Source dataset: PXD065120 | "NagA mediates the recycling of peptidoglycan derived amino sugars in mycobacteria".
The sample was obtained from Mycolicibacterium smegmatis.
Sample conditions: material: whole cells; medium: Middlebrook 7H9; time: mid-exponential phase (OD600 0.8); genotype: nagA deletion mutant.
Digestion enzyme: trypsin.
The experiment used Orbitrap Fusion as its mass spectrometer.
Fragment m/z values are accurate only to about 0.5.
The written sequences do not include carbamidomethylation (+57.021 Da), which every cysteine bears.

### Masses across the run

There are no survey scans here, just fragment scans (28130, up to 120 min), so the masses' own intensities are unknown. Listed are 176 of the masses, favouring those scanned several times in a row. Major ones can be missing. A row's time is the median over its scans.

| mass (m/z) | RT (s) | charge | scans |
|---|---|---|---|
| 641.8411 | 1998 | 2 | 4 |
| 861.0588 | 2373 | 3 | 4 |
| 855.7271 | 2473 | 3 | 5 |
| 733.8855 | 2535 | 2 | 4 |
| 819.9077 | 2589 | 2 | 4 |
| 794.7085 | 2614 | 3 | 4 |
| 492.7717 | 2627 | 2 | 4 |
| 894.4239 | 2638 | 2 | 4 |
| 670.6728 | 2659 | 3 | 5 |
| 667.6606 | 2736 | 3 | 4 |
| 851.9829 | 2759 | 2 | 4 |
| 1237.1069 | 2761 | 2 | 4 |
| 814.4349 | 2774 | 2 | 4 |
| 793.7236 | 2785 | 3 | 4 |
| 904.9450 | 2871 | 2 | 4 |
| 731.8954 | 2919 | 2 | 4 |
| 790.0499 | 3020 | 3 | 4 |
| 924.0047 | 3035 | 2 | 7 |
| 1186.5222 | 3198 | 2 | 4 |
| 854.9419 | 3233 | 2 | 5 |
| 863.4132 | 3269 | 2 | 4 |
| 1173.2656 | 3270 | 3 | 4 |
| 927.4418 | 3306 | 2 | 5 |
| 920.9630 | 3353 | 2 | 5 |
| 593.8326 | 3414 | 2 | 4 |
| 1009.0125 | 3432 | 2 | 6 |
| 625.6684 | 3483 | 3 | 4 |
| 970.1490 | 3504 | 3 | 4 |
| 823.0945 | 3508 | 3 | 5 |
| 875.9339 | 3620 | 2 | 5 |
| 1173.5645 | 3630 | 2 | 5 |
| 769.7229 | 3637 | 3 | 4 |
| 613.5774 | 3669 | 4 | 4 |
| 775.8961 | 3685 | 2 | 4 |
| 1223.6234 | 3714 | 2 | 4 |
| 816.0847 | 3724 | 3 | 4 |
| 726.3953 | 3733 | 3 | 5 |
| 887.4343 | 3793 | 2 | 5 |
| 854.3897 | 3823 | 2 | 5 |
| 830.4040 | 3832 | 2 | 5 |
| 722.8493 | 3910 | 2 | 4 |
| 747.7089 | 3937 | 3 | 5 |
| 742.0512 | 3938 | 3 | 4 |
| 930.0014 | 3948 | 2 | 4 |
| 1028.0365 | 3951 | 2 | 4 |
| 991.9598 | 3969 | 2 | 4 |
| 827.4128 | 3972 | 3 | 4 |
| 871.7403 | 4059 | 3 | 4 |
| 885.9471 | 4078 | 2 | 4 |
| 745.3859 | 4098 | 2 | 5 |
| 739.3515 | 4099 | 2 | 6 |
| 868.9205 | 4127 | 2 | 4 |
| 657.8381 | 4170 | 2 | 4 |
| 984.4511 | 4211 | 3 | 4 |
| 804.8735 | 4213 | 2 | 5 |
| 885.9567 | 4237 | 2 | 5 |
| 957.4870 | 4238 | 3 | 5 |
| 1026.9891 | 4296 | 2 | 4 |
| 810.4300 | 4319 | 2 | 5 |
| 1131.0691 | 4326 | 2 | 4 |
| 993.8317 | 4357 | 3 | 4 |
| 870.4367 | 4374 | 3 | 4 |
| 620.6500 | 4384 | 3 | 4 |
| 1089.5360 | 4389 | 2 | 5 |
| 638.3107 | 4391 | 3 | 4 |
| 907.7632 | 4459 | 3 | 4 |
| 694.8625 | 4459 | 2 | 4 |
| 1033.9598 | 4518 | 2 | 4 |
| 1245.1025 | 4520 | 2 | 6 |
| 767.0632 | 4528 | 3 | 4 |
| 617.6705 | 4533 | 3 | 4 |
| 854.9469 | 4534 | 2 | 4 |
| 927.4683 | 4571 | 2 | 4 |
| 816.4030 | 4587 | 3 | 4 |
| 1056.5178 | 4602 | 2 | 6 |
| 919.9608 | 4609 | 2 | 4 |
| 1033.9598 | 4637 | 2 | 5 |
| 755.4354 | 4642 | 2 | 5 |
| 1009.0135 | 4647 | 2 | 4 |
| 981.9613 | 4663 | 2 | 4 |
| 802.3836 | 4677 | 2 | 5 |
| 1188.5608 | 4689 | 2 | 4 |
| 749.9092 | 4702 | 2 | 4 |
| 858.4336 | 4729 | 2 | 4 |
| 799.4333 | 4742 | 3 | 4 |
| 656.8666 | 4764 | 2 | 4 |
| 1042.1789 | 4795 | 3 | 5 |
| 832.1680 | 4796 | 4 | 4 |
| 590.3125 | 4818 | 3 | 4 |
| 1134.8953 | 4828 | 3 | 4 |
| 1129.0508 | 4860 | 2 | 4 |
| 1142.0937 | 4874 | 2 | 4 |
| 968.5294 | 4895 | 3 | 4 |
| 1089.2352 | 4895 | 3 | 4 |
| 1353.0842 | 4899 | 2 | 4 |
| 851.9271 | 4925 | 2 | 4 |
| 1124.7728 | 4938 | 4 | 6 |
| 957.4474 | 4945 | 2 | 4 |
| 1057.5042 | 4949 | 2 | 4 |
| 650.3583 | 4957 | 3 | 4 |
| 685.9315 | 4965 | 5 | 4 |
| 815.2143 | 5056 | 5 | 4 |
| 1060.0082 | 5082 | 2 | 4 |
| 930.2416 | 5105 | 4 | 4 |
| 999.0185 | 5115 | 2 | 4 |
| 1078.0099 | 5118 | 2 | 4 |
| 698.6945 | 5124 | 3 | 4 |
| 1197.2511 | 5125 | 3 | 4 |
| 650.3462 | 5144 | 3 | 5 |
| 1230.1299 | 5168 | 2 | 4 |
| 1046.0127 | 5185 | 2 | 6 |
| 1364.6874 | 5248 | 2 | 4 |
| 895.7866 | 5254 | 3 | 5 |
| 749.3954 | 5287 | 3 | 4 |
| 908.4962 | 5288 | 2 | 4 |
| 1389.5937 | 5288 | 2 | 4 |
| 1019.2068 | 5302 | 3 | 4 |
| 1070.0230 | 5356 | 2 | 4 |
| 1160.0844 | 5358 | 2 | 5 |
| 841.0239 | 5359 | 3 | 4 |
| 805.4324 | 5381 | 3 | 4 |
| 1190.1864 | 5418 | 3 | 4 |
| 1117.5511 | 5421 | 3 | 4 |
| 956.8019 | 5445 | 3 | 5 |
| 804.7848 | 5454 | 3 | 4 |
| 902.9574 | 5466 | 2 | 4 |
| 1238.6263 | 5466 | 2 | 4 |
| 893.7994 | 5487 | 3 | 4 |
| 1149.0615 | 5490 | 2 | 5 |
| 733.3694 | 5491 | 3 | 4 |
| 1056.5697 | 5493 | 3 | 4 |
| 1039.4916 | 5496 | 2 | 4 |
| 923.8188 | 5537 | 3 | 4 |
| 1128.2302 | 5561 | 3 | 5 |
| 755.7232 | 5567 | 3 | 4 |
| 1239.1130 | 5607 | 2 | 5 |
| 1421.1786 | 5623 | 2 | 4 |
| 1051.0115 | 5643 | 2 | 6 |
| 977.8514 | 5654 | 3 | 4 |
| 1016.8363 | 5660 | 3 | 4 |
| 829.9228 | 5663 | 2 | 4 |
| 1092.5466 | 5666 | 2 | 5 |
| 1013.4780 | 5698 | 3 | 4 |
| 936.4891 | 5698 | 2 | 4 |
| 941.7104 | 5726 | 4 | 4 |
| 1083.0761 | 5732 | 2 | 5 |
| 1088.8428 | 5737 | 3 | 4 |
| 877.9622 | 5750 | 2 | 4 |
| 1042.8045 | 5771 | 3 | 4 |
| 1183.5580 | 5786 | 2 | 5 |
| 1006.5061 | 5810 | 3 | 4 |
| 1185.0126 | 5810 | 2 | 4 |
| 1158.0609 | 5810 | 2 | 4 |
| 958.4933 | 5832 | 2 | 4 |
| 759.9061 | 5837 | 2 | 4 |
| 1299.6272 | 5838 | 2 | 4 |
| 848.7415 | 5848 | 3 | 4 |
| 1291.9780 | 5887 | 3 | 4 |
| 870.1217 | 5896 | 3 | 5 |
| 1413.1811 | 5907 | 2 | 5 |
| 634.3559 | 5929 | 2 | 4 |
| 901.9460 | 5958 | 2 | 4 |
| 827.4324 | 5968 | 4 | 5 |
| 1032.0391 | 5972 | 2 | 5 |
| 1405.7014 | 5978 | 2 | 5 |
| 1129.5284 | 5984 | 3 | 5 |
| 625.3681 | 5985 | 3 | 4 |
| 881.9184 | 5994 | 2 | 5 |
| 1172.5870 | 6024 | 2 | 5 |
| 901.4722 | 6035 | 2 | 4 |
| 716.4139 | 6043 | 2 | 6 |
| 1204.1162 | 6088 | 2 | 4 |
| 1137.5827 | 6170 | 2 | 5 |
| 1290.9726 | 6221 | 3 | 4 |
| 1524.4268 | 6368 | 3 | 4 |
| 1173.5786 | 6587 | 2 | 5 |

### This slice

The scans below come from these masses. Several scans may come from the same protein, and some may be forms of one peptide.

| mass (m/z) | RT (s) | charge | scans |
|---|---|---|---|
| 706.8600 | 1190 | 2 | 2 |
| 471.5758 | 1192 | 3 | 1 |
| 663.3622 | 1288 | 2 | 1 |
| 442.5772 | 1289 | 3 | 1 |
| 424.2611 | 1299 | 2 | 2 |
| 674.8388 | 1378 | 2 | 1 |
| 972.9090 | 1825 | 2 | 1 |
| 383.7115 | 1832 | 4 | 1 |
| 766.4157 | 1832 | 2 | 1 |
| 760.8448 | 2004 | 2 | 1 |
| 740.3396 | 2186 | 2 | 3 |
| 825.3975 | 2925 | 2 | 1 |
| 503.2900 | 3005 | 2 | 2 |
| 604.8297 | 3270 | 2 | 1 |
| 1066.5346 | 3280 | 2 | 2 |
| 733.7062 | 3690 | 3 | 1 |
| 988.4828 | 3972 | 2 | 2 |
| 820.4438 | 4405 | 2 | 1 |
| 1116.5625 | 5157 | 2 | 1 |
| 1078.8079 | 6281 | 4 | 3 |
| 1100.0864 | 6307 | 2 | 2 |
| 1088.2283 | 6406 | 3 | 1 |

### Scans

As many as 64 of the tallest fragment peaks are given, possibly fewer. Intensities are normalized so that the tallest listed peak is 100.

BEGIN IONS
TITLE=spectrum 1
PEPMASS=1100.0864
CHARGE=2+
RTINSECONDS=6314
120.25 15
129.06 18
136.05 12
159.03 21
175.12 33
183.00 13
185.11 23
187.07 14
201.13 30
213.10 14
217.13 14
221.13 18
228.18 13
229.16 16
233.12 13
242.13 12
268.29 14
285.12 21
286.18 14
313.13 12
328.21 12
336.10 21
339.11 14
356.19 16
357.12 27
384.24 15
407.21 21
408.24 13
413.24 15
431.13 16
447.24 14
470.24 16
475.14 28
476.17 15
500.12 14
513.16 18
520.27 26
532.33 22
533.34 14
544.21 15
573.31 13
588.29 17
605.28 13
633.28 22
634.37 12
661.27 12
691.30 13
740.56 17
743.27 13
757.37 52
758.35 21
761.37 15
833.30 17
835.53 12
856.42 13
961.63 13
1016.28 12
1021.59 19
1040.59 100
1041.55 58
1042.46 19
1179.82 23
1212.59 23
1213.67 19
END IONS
Matched peaks: [(175.12, "y1"), (573.31, "y5"), (757.37, "y7"), (1040.59, "y10"), (1212.59, "y12"), (221.13, "b2"), (336.10, "b3"), (407.21, "b4"), (520.27, "b5"), (633.28, "b6"), (605.28, "a6"), (856.42, "b9-H2O or y8"), (136.05, "Imm-Y"), (758.35, "y7 iso1"), (1041.55, "y10 iso1"), (1213.67, "y12 iso1")]
Call: GYDAILLGAIGDPSVPSGVLER
Confidence in the match: 99%
From: 3-isopropylmalate dehydrogenase (leuB, I7G821)

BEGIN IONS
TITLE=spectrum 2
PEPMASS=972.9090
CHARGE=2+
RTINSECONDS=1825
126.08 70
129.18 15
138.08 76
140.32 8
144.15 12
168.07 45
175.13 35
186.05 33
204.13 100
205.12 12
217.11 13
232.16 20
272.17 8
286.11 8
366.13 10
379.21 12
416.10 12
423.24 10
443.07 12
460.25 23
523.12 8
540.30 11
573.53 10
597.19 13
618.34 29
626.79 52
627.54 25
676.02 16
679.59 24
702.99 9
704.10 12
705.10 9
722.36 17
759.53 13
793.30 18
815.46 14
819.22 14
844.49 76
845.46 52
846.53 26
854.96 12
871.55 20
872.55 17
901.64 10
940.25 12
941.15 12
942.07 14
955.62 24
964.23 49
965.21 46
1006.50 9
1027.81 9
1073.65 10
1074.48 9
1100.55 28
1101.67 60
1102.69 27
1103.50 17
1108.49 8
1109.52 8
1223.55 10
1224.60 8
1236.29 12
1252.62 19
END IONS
Matched peaks: [(175.13, "y1"), (460.25, "y3"), (722.36, "y5"), (1252.62, "y9"), (626.79, "y9²⁺"), (186.05, "b2"), (1108.49, "b9"), (1223.55, "b10"), (286.11, "y2-H2O"), (168.07, "b2-H2O"), (964.23, "p-H2O²⁺"), (1224.60, "b10 iso1")]
Call: NATQYDHYDDFDRER
Confidence in the match: 99%
From: Deoxyguanosinetriphosphate triphosphohydrolase-like protein (dgt, O52199)

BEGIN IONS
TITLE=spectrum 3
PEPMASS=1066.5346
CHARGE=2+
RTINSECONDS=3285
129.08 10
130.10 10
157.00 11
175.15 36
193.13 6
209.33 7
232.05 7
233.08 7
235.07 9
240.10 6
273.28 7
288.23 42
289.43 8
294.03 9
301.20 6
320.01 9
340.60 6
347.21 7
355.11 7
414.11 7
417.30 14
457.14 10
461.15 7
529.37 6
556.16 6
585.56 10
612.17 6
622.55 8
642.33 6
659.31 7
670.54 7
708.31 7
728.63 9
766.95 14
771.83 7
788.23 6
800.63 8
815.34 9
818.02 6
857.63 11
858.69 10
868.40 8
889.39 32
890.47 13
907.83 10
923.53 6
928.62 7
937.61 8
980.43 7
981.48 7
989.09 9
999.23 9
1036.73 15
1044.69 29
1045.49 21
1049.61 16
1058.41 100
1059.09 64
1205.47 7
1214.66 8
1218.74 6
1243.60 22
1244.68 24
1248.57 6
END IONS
Matched peaks: [(175.15, "y1"), (288.23, "y2"), (417.30, "y3"), (659.31, "y5"), (889.39, "y7"), (320.01, "b2"), (457.14, "b3"), (815.34, "b7"), (928.62, "b8"), (1243.60, "b11"), (157.00, "y1-H2O"), (529.37, "y4-NH3"), (642.33, "y5-NH3"), (612.17, "b5-NH3"), (129.08, "a1"), (1058.41, "p-NH3²⁺"), (890.47, "y7 iso1")]
Call: RYHATGELLSDETIEELR
Confidence in the match: 99%
From: 3-isopropylmalate dehydrogenase (leuB, I7G821)

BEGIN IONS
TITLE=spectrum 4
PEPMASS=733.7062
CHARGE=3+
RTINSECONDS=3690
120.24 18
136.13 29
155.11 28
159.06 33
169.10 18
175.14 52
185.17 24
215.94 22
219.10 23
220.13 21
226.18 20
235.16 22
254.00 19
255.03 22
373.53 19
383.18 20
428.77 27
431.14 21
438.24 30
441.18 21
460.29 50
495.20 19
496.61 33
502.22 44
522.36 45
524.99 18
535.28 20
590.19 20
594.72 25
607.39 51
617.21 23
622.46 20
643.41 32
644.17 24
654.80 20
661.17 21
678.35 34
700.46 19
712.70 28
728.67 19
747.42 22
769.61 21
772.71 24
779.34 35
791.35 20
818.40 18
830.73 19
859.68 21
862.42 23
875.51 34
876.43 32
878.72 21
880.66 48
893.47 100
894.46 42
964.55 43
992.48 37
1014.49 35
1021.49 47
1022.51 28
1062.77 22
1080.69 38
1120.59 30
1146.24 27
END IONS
Matched peaks: [(175.14, "y1"), (460.29, "y4"), (607.39, "y5"), (678.35, "y6"), (779.34, "y7"), (893.47, "y8"), (992.48, "y9"), (654.80, "y12²⁺"), (791.35, "b8"), (1021.49, "b10"), (1120.59, "b11"), (502.22, "b10-H2O²⁺"), (120.24, "Imm-F"), (894.46, "y8 iso1"), (1022.51, "b10 iso1")]
Call: VGTPHEVATEVSVNTAFGVER
Confidence in the match: 99%
From: 3-isopropylmalate dehydrogenase (leuB, I7G821)

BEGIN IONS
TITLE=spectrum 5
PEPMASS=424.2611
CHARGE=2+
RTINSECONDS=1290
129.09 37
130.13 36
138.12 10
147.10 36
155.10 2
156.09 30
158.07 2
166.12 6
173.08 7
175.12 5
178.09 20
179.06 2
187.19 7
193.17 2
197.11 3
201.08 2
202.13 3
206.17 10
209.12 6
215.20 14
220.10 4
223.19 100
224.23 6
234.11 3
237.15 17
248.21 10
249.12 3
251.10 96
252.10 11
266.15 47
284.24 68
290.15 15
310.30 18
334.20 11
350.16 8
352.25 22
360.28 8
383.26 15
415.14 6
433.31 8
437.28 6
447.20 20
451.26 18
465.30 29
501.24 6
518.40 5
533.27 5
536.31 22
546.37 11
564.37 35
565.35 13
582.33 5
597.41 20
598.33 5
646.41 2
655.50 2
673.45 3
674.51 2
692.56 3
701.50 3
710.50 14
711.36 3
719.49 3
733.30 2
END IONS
Matched peaks: [(147.10, "y1"), (284.24, "y2"), (383.26, "y3"), (597.41, "y5"), (710.50, "y6"), (251.10, "b2"), (352.25, "b3"), (465.30, "b4"), (564.37, "b5"), (701.50, "b6"), (129.09, "y1-H2O"), (266.15, "y2-H2O"), (692.56, "y6-H2O"), (334.20, "b3-H2O"), (447.20, "b4-H2O"), (546.37, "b5-H2O"), (223.19, "a2"), (437.28, "a4"), (673.45, "a6"), (565.35, "b5 iso1"), (598.33, "y5 iso1"), (711.36, "y6 iso1")]
Call: HLTLVHK
Confidence in the match: 99%
From: 3-isopropylmalate dehydrogenase (leuB, I7G821)

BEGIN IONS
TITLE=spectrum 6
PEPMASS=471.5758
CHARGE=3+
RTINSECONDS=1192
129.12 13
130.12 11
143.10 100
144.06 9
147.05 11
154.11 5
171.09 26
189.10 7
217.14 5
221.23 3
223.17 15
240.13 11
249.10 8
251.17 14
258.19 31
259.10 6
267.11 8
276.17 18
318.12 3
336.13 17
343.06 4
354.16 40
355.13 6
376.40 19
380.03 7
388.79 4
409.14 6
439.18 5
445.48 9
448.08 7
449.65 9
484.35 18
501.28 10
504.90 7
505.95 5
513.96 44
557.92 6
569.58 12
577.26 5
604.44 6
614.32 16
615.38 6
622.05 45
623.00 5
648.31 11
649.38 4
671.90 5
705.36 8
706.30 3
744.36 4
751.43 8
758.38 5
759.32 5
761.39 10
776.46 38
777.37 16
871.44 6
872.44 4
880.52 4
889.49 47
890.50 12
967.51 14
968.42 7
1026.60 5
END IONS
Matched peaks: [(147.05, "y1"), (276.17, "y2"), (604.44, "y5"), (705.36, "y6"), (776.46, "y7"), (388.79, "y7²⁺"), (889.49, "y8"), (445.48, "y8²⁺"), (1026.60, "y9"), (513.96, "y9²⁺"), (622.05, "y11²⁺"), (171.09, "b2"), (258.19, "b3"), (129.12, "y1-H2O"), (758.38, "y7-H2O"), (871.44, "y8-H2O"), (240.13, "b3-H2O"), (143.10, "a2"), (569.58, "b11²⁺ or y10-H2O²⁺"), (706.30, "y6 iso1"), (777.37, "y7 iso1"), (890.50, "y8 iso1")]
Call: AVSEHLATRGDEK
Confidence in the match: 99%
From: 3-isopropylmalate dehydrogenase (leuB, I7G821)

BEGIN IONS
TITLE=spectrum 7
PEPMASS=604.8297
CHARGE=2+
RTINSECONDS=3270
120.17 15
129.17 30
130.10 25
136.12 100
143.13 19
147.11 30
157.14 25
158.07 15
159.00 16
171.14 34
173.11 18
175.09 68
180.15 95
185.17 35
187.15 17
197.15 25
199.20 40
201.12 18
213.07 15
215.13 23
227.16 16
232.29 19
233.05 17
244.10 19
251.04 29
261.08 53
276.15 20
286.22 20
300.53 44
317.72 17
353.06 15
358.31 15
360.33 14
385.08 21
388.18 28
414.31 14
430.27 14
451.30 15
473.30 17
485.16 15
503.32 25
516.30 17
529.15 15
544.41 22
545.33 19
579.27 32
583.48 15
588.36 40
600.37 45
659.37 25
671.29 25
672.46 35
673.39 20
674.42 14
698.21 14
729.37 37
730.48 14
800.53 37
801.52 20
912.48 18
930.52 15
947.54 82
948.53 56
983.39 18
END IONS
Matched peaks: [(175.09, "y1"), (672.46, "y6"), (729.37, "y7"), (800.53, "y8"), (947.54, "y9"), (261.08, "b2"), (157.14, "y1-H2O"), (930.52, "y9-NH3"), (451.30, "a4"), (120.17, "Imm-F"), (673.39, "y6 iso1"), (730.48, "y7 iso1"), (801.52, "y8 iso1"), (948.53, "y9 iso1")]
Call: IM[Oxidation]FAGPVTTVR picked at isotope +1
Confidence in the match: 85%
Runners-up: anything else (15%)
From: Putative 4-hydroxy-4-methyl-2-oxoglutarate aldolase (rraA, A0R664)

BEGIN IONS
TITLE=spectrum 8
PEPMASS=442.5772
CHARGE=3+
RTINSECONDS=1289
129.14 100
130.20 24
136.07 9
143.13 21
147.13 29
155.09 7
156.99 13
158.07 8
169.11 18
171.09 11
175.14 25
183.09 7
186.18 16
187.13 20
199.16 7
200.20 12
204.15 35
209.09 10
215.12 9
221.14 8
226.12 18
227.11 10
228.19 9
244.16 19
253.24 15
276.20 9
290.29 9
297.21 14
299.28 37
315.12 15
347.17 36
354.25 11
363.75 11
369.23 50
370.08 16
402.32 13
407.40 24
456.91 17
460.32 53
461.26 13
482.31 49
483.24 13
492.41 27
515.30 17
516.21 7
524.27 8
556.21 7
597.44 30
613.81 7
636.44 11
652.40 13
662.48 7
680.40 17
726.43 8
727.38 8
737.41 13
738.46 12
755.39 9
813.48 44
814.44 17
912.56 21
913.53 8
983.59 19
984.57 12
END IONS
Matched peaks: [(175.14, "y1"), (276.20, "y2"), (347.17, "y3"), (460.32, "y4"), (597.44, "y5"), (299.28, "y5²⁺"), (726.43, "y6"), (363.75, "y6²⁺"), (813.48, "y7"), (407.40, "y7²⁺"), (912.56, "y8"), (456.91, "y8²⁺"), (983.59, "y9"), (492.41, "y9²⁺"), (556.21, "y10²⁺"), (613.81, "y11²⁺"), (215.12, "b2"), (187.13, "a2"), (461.26, "y4 iso1"), (814.44, "y7 iso1"), (913.53, "y8 iso1"), (984.57, "y9 iso1")]
Call: VDKAVSEHLATR
Confidence in the match: 99%
From: 3-isopropylmalate dehydrogenase (leuB, I7G821)

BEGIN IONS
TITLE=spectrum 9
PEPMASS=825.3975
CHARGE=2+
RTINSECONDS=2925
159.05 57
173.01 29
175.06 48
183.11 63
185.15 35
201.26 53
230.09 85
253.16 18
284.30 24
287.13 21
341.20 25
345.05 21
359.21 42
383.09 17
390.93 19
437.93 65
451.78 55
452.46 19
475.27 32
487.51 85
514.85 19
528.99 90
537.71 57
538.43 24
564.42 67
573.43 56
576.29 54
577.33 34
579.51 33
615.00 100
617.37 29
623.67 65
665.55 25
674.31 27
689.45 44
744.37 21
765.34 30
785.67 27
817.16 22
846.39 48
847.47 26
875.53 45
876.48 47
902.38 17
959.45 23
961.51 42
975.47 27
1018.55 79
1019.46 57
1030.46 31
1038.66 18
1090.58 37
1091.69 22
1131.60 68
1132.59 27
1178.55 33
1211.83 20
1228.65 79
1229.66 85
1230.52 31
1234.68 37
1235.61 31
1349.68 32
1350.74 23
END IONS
Matched peaks: [(175.06, "y1"), (475.27, "y5"), (576.29, "y6"), (689.45, "y7"), (875.53, "y8"), (1090.58, "y10"), (1234.68, "y12"), (1349.68, "y13"), (230.09, "b3"), (961.51, "b10"), (817.16, "p-NH3²⁺"), (1091.69, "y10 iso1"), (1235.61, "y12 iso1"), (1350.74, "y13 iso1")]
Call: SAAADGSSQWITSAAAR
Confidence in the match: 99%
From: Riboflavin biosynthesis protein RibD (ribD, I7FD80)

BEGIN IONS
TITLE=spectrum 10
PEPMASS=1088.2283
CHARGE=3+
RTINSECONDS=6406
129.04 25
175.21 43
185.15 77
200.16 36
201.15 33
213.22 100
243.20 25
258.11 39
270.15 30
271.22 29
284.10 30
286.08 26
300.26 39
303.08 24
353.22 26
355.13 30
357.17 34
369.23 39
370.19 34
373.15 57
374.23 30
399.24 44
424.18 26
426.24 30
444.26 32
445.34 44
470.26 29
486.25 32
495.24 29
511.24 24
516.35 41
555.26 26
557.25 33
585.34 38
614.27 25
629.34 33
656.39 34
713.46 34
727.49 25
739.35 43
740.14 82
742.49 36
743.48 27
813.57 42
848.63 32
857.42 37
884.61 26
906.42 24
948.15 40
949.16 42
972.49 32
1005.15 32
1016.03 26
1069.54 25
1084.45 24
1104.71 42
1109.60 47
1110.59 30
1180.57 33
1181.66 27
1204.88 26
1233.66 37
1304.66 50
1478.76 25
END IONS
Matched peaks: [(175.21, "y1"), (303.08, "y2"), (374.23, "y3"), (445.34, "y4"), (516.35, "y5"), (629.34, "y6"), (742.49, "y7"), (857.42, "y8"), (972.49, "y9"), (1109.60, "y10"), (555.26, "y10²⁺"), (1180.57, "y11"), (848.63, "y16²⁺"), (948.15, "y19²⁺"), (1304.66, "y26²⁺"), (213.22, "b2"), (284.10, "b3"), (399.24, "b4"), (470.26, "b5"), (585.34, "b6"), (656.39, "b7"), (727.49, "b8"), (1478.76, "b16-H2O"), (185.15, "a2"), (1110.59, "y10 iso1"), (1181.66, "y11 iso1")]
Call: VLADADAAESLAQLGAAAFPSLAHDDLLAAAQR
Confidence in the match: 99%
From: Deoxyguanosinetriphosphate triphosphohydrolase-like protein (dgt, O52199)

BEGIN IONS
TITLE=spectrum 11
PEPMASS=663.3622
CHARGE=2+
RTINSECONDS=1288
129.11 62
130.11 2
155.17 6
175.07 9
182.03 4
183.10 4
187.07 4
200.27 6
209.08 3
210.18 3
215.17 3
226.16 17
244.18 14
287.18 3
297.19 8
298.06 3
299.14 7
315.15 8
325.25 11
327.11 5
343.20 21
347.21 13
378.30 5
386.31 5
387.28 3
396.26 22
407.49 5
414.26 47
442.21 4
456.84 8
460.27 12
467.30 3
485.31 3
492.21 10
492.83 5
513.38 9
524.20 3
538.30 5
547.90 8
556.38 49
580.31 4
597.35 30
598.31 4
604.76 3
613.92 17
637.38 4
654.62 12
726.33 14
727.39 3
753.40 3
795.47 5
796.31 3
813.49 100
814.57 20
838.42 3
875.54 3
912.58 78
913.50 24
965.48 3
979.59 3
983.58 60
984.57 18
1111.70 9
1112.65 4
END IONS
The same neutral mass as scan 8, at another charge and at about the same time. Recurring here: that scan's y6, y7, y8, y8²⁺, y9, y9²⁺, y10²⁺ and y11²⁺.
Matched peaks: [(175.07, "y1"), (347.21, "y3"), (460.27, "y4"), (597.35, "y5"), (726.33, "y6"), (813.49, "y7"), (912.58, "y8"), (456.84, "y8²⁺"), (983.58, "y9"), (492.21, "y9²⁺"), (1111.70, "y10"), (556.38, "y10²⁺"), (613.92, "y11²⁺"), (215.17, "b2"), (343.20, "b3"), (414.26, "b4"), (513.38, "b5"), (979.59, "b9"), (442.21, "y4-H2O"), (580.31, "y5-NH3"), (795.47, "y7-H2O"), (965.48, "y9-H2O"), (325.25, "b3-H2O"), (396.26, "b4-H2O"), (187.07, "a2"), (315.15, "a3"), (386.31, "a4"), (485.31, "a5"), (838.42, "a8"), (654.62, "p-H2O²⁺"), (598.31, "y5 iso1"), (727.39, "y6 iso1"), (796.31, "y7-H2O iso1"), (814.57, "y7 iso1"), (913.50, "y8 iso1"), (984.57, "y9 iso1"), (1112.65, "y10 iso1")]
Call: VDKAVSEHLATR
Confidence in the match: 99%
From: 3-isopropylmalate dehydrogenase (leuB, I7G821)

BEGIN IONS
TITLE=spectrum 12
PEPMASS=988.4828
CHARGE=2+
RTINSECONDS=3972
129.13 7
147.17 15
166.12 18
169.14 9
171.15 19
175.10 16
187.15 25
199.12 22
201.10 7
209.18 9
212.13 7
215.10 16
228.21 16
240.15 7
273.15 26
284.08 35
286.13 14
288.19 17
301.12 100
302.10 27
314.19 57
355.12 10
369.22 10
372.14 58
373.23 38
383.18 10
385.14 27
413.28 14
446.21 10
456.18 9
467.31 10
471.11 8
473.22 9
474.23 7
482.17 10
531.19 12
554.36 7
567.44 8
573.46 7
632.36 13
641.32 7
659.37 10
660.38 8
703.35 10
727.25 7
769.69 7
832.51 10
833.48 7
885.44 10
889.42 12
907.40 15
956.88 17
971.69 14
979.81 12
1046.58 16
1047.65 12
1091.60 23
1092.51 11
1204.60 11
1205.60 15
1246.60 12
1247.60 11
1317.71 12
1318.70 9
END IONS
Compared with scan 3, this peptide measures about 156.10 Da lighter. Recurring here: that scan's y1, y2 and y7. Moved by the same mass: scan 3's b3 to 301.12 (b2 here).
Matched peaks: [(175.10, "y1"), (288.19, "y2"), (889.42, "y7"), (1091.60, "y9"), (1204.60, "y10"), (1317.71, "y11"), (301.12, "b2"), (372.14, "b3"), (473.22, "b4"), (885.44, "b8"), (456.18, "b4-NH3"), (273.15, "a2"), (659.37, "y5 or b6"), (1092.51, "y9 iso1"), (1318.70, "y11 iso1")]
Call: YHATGELLSDETIEELR
Confidence in the match: 99%
From: 3-isopropylmalate dehydrogenase (leuB, I7G821)

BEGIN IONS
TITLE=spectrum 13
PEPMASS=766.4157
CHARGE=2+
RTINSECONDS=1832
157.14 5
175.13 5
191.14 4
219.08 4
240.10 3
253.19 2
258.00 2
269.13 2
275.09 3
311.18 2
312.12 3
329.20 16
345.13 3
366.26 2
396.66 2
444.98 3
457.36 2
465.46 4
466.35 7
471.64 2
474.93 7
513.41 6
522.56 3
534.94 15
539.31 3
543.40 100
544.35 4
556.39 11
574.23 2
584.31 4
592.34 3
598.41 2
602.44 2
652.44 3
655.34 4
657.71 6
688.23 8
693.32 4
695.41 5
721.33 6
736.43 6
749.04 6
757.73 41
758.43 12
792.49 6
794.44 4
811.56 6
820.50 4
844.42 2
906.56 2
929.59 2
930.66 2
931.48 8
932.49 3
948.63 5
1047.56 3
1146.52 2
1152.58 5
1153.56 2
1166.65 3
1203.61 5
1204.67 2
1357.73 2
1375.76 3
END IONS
Matched peaks: [(175.13, "y1"), (329.20, "y3"), (598.41, "y5"), (811.56, "y7"), (948.63, "y8"), (474.93, "y8²⁺"), (543.40, "y9²⁺"), (219.08, "b2"), (584.31, "b5"), (721.33, "b6"), (820.50, "b7"), (1047.56, "b9"), (1203.61, "b10"), (1357.73, "b12"), (157.14, "y1-H2O"), (311.18, "y3-H2O"), (312.12, "y3-NH3"), (695.41, "y6-NH3"), (794.44, "y7-NH3"), (931.48, "y8-NH3"), (191.14, "a2"), (556.39, "a5"), (792.49, "a7"), (757.73, "p-H2O²⁺"), (932.49, "y8-NH3 iso1"), (1204.67, "b10 iso1")]
Call: FALDHHVNLRPGR
Confidence in the match: 99%
From: 3-isopropylmalate dehydrogenase (leuB, I7G821)

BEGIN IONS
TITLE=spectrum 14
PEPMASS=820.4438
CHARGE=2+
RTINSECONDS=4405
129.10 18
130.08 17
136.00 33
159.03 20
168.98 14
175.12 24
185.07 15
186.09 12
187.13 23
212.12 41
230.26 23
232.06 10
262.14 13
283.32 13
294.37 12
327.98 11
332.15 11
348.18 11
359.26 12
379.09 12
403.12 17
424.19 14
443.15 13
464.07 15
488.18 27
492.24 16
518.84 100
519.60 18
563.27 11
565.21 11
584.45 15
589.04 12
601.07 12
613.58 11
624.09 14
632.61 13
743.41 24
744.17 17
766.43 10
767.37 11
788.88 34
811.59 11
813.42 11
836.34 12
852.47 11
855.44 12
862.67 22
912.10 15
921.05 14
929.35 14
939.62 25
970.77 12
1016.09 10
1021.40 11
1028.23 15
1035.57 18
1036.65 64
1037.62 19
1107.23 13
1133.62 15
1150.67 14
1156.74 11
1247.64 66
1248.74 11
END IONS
Matched peaks: [(175.12, "y1"), (403.12, "y3"), (743.41, "y7"), (939.62, "y9"), (1036.65, "y10"), (518.84, "y10²⁺"), (1150.67, "y11"), (1247.64, "y12"), (129.10, "b2"), (230.26, "b3"), (1133.62, "y11-NH3"), (212.12, "b3-H2O"), (811.59, "p-H2O²⁺"), (136.00, "Imm-Y"), (1037.62, "y10 iso1"), (1248.74, "y12 iso1")]
Call: GATYPNPPVGAVILDR
Confidence in the match: 99%
From: Riboflavin biosynthesis protein RibD (ribD, I7FD80)

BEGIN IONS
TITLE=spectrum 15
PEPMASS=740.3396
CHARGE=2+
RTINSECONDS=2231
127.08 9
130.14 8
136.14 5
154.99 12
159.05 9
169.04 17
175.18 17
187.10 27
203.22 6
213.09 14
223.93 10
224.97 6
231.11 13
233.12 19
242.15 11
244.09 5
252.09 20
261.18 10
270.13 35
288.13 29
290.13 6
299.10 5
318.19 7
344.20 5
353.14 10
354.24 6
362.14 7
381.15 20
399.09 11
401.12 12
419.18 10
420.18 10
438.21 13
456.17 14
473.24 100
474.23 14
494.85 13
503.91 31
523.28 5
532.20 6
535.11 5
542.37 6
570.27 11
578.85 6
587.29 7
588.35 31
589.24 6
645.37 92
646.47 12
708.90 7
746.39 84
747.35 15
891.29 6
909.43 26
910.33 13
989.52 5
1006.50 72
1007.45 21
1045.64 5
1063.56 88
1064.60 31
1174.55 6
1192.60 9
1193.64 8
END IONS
Matched peaks: [(175.18, "y1"), (473.24, "y5"), (588.35, "y6"), (645.37, "y7"), (746.39, "y8"), (909.43, "y9"), (1006.50, "y10"), (503.91, "y10²⁺"), (1063.56, "y11"), (532.20, "y11²⁺"), (1192.60, "y12"), (187.10, "b2"), (474.23, "b5"), (1007.45, "b10"), (570.27, "y6-H2O"), (494.85, "y10-H2O²⁺"), (1045.64, "y11-H2O"), (523.28, "y11-H2O²⁺"), (169.04, "b2-H2O"), (399.09, "b4-H2O"), (456.17, "b5-H2O"), (159.05, "a2"), (270.13, "b3-H2O or y2-H2O"), (288.13, "b3 or y2"), (136.14, "Imm-Y"), (589.24, "y6 iso1"), (646.47, "y7 iso1"), (747.35, "y8 iso1"), (910.33, "y9 iso1"), (1064.60, "y11 iso1"), (1193.64, "y12 iso1")]
Call: EGTEGPYTGN[Deamidated]GGALR
Confidence in the match: 95%
From: 3-isopropylmalate dehydrogenase (leuB, I7G821)

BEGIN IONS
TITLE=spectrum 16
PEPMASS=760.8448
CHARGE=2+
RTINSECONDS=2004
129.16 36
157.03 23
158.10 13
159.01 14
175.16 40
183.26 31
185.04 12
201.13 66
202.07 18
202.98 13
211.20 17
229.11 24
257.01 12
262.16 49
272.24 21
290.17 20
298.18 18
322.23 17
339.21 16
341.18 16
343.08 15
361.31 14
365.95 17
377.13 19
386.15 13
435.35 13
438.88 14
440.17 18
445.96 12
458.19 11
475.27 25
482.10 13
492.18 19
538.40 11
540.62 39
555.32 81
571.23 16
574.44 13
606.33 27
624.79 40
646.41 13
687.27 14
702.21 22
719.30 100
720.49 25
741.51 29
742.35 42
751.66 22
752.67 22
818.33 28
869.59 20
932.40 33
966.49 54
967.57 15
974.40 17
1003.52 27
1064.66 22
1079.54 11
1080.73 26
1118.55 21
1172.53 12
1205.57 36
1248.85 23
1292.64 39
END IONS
Matched peaks: [(175.16, "y1"), (262.16, "y2"), (377.13, "y3"), (492.18, "y4"), (606.33, "y5"), (719.30, "y6"), (818.33, "y7"), (932.40, "y8"), (1003.52, "y9"), (1118.55, "y10"), (1205.57, "y11"), (1292.64, "y12"), (229.11, "b2"), (475.27, "y4-NH3"), (211.20, "b2-H2O"), (298.18, "b3-H2O"), (571.23, "b6-H2O"), (201.13, "a2"), (720.49, "y6 iso1")]
Call: EVSSDANVLNDDSR
Confidence in the match: 99%
From: Riboflavin biosynthesis protein RibD (ribD, I7FD80)

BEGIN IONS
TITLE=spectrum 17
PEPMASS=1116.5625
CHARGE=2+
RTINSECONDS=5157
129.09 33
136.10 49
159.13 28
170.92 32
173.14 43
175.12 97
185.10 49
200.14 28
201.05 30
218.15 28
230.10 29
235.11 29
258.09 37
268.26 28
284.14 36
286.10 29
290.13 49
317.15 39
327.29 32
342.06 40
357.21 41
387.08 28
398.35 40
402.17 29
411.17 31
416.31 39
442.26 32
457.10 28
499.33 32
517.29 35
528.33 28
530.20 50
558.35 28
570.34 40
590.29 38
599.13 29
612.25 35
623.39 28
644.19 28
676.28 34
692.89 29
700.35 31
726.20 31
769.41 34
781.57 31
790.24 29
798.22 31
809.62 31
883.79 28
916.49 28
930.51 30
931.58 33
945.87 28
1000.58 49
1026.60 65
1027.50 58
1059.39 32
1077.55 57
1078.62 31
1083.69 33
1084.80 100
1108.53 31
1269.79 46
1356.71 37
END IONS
Matched peaks: [(442.26, "y4"), (499.33, "y5"), (570.34, "y6"), (1000.58, "y10"), (1269.79, "y13"), (1356.71, "y14"), (290.13, "b3"), (676.28, "b7"), (185.10, "b2-H2O"), (175.12, "y1 or a2")]
Call: MASSGIEVTSGVLSDEVAGGPLR
Confidence in the match: 90%
From: Riboflavin biosynthesis protein RibD (ribD, I7FD80)

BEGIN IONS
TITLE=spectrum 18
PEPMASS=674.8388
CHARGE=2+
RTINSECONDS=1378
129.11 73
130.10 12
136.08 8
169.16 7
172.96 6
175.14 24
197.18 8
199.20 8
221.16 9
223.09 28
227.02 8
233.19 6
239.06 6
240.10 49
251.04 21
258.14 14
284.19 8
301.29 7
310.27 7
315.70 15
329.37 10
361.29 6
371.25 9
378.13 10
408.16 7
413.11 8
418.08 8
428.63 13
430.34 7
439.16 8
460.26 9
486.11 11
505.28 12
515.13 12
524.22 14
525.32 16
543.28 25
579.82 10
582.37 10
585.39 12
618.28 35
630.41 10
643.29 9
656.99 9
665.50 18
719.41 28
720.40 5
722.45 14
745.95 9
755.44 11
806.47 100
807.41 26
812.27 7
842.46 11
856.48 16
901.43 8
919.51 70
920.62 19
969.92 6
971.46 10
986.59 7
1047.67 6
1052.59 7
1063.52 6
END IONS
Matched peaks: [(175.14, "y1"), (361.29, "y3"), (460.26, "y4"), (618.28, "y6"), (719.41, "y7"), (806.47, "y8"), (919.51, "y9"), (1047.67, "y10"), (524.22, "y10²⁺"), (172.96, "b2"), (430.34, "b4"), (543.28, "b5"), (630.41, "b6"), (315.70, "b6²⁺"), (284.19, "b3-H2O"), (413.11, "b4-NH3"), (525.32, "b5-H2O"), (971.46, "b10-NH3"), (720.40, "y7 iso1"), (807.41, "y8 iso1"), (920.62, "y9 iso1")]
Call: GDEKLSTSAVGER
Confidence in the match: 99%
From: 3-isopropylmalate dehydrogenase (leuB, I7G821)

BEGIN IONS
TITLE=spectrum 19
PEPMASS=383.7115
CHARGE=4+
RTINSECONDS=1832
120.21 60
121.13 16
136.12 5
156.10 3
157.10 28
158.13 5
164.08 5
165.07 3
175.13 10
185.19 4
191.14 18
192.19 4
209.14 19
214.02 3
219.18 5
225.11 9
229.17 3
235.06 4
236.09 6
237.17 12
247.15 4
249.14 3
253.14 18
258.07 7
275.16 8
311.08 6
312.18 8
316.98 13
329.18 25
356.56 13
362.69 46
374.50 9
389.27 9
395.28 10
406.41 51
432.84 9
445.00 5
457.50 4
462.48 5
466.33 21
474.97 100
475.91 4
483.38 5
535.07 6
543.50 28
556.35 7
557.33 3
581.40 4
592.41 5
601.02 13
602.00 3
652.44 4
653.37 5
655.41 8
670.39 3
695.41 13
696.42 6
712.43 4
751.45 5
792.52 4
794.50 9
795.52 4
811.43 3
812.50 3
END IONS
Same neutral mass as scan 13, in a different charge state and at about the same time. The peaks in common include scan 13's b2, y1, y3, y7, y8²⁺ and y9²⁺.
Matched peaks: [(175.13, "y1"), (329.18, "y3"), (712.43, "y6"), (356.56, "y6²⁺"), (811.43, "y7"), (406.41, "y7²⁺"), (474.97, "y8²⁺"), (316.98, "y8³⁺"), (543.50, "y9²⁺"), (362.69, "y9³⁺"), (601.02, "y10²⁺"), (219.18, "b2"), (157.10, "y1-H2O"), (581.40, "y5-NH3"), (695.41, "y6-NH3"), (794.50, "y7-NH3"), (191.14, "a2"), (120.21, "Imm-F"), (696.42, "y6-NH3 iso1"), (795.52, "y7-NH3 iso1")]
Call: FALDHHVNLRPGR
Confidence in the match: 99%
From: 3-isopropylmalate dehydrogenase (leuB, I7G821)

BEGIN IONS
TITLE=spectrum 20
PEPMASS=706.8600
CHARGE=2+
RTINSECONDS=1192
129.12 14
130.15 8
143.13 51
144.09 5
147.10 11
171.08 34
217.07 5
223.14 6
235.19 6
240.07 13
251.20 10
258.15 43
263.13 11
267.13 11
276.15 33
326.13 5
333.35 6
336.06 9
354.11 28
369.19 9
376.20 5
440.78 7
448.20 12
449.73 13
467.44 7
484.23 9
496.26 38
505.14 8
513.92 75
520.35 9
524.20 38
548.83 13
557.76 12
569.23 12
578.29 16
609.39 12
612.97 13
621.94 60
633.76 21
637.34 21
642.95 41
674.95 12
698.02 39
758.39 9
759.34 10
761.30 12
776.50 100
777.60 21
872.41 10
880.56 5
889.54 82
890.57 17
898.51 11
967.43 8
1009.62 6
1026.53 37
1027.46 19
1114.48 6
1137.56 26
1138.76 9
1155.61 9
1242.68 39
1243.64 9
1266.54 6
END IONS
The same neutral mass as scan 6, at another charge and at about the same time. Recurring here: that scan's b3, y1, y2, y7, y8, y9, y9²⁺ and y11²⁺.
Matched peaks: [(147.10, "y1"), (276.15, "y2"), (448.20, "y4"), (776.50, "y7"), (889.54, "y8"), (1026.53, "y9"), (513.92, "y9²⁺"), (1155.61, "y10"), (578.29, "y10²⁺"), (1242.68, "y11"), (621.94, "y11²⁺"), (171.08, "b2"), (258.15, "b3"), (524.20, "b5"), (637.34, "b6"), (1137.56, "b11"), (1266.54, "b12"), (633.76, "b12²⁺"), (129.12, "y1-H2O"), (758.39, "y7-H2O"), (759.34, "y7-NH3"), (872.41, "y8-NH3"), (1009.62, "y9-NH3"), (612.97, "y11-H2O²⁺"), (240.07, "b3-H2O"), (369.19, "b4-H2O"), (143.13, "a2"), (496.26, "a5"), (698.02, "p-H2O²⁺"), (777.60, "y7 iso1"), (890.57, "y8 iso1"), (1027.46, "y9 iso1"), (1138.76, "b11 iso1"), (1243.64, "y11 iso1")]
Call: AVSEHLATRGDEK
Confidence in the match: 99%
From: 3-isopropylmalate dehydrogenase (leuB, I7G821)

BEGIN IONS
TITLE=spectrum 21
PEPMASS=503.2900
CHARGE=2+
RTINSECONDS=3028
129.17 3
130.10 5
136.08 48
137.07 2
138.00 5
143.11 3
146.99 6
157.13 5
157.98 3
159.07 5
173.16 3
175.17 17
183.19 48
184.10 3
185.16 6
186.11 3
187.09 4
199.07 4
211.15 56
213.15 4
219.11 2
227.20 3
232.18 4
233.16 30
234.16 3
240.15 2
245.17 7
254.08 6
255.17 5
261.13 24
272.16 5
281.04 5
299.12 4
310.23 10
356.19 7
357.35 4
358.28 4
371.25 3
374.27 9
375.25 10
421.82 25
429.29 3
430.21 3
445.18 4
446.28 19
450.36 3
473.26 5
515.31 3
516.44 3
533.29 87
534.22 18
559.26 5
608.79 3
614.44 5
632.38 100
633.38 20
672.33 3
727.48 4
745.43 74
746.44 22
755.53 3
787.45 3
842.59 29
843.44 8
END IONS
Matched peaks: [(175.17, "y1"), (375.25, "y3"), (446.28, "y4"), (533.29, "y5"), (632.38, "y6"), (745.43, "y7"), (842.59, "y8"), (421.82, "y8²⁺"), (261.13, "b2"), (374.27, "b3"), (473.26, "b4"), (157.13, "y1-H2O"), (245.17, "y2-NH3"), (429.29, "y4-NH3"), (515.31, "y5-H2O"), (727.48, "y7-H2O"), (356.19, "b3-H2O"), (233.16, "a2"), (534.22, "y5 iso1"), (633.38, "y6 iso1"), (746.44, "y7 iso1"), (843.44, "y8 iso1")]
Call: YPLVSAISR
Confidence in the match: 90%
From: Argininosuccinate synthase (argG, A0QYS6)

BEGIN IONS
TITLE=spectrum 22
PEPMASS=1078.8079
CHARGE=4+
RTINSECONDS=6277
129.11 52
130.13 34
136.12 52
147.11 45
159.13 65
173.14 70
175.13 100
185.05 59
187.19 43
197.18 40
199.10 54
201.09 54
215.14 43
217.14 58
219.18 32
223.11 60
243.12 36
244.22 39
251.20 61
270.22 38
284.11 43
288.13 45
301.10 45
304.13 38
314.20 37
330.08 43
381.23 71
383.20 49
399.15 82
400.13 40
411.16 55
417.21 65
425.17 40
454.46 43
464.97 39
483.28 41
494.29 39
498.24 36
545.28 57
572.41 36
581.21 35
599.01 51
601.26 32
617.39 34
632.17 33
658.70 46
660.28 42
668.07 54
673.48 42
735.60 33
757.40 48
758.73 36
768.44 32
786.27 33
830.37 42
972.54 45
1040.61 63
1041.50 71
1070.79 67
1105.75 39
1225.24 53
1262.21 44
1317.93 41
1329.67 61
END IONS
Compared with scan 1, the neutral mass is about 2113.04 Da heavier. The peaks in common include scan 1's y1, y7 and y10.
Matched peaks: [(175.13, "y1"), (304.13, "y2"), (417.21, "y3"), (660.28, "y6"), (757.40, "y7"), (1040.61, "y10"), (464.97, "b8²⁺"), (1041.50, "b9"), (1225.24, "b21²⁺"), (129.11, "a1"), (136.12, "Imm-Y")]
Call: RYHATGELLSDETIEELRGYDAILLGAIGDPSVPSGVLER
Confidence in the match: 90%
From: 3-isopropylmalate dehydrogenase (leuB, I7G821)

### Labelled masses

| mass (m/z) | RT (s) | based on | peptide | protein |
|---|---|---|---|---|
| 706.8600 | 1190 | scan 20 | AVSEHLATRGDEK | leuB |
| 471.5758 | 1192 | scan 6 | AVSEHLATRGDEK | leuB |
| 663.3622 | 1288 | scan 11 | VDKAVSEHLATR | leuB |
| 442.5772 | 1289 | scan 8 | VDKAVSEHLATR | leuB |
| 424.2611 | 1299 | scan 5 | HLTLVHK | leuB |
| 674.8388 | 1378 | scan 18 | GDEKLSTSAVGER | leuB |
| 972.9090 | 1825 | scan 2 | NATQYDHYDDFDRER | dgt |
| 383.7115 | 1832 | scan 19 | FALDHHVNLRPGR | leuB |
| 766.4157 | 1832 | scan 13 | FALDHHVNLRPGR | leuB |
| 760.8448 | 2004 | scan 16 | EVSSDANVLNDDSR | ribD |
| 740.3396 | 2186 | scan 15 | EGTEGPYTGN[Deamidated]GGALR | leuB |
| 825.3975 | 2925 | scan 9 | SAAADGSSQWITSAAAR | ribD |
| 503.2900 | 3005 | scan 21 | YPLVSAISR | argG |
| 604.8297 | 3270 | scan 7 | IM[Oxidation]FAGPVTTVR picked at isotope +1 | rraA |
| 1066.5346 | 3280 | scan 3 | RYHATGELLSDETIEELR | leuB |
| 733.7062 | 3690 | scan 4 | VGTPHEVATEVSVNTAFGVER | leuB |
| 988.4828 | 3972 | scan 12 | YHATGELLSDETIEELR | leuB |
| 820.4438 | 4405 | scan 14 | GATYPNPPVGAVILDR | ribD |
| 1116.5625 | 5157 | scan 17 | MASSGIEVTSGVLSDEVAGGPLR | ribD |
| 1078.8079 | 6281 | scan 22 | RYHATGELLSDETIEELRGYDAILLGAIGDPSVPSGVLER | leuB |
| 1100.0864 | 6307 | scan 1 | GYDAILLGAIGDPSVPSGVLER | leuB |
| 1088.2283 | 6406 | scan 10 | VLADADAAESLAQLGAAAFPSLAHDDLLAAAQR | dgt |

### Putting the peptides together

- Scans 1, 3, 4, 5, 6, 8, 11, 12, 13, 15, 18, 19, 20 and 22: 11 peptides of 3-isopropylmalate dehydrogenase (leuB, I7G821). These scans cover residues 45-84, 92-104, 126-161, 176-182 and 311-335 of its 340 residues.
- Scans 2 and 10: 2 peptides of Deoxyguanosinetriphosphate triphosphohydrolase-like protein (dgt, O52199). These scans cover residues 2-16 and 239-271 of its 428 residues.
- Scans 9, 14, 16 and 17: 4 peptides of Riboflavin biosynthesis protein RibD (ribD, I7FD80). These scans cover residues 21-36, 117-139, 164-180 and 230-243 of its 335 residues.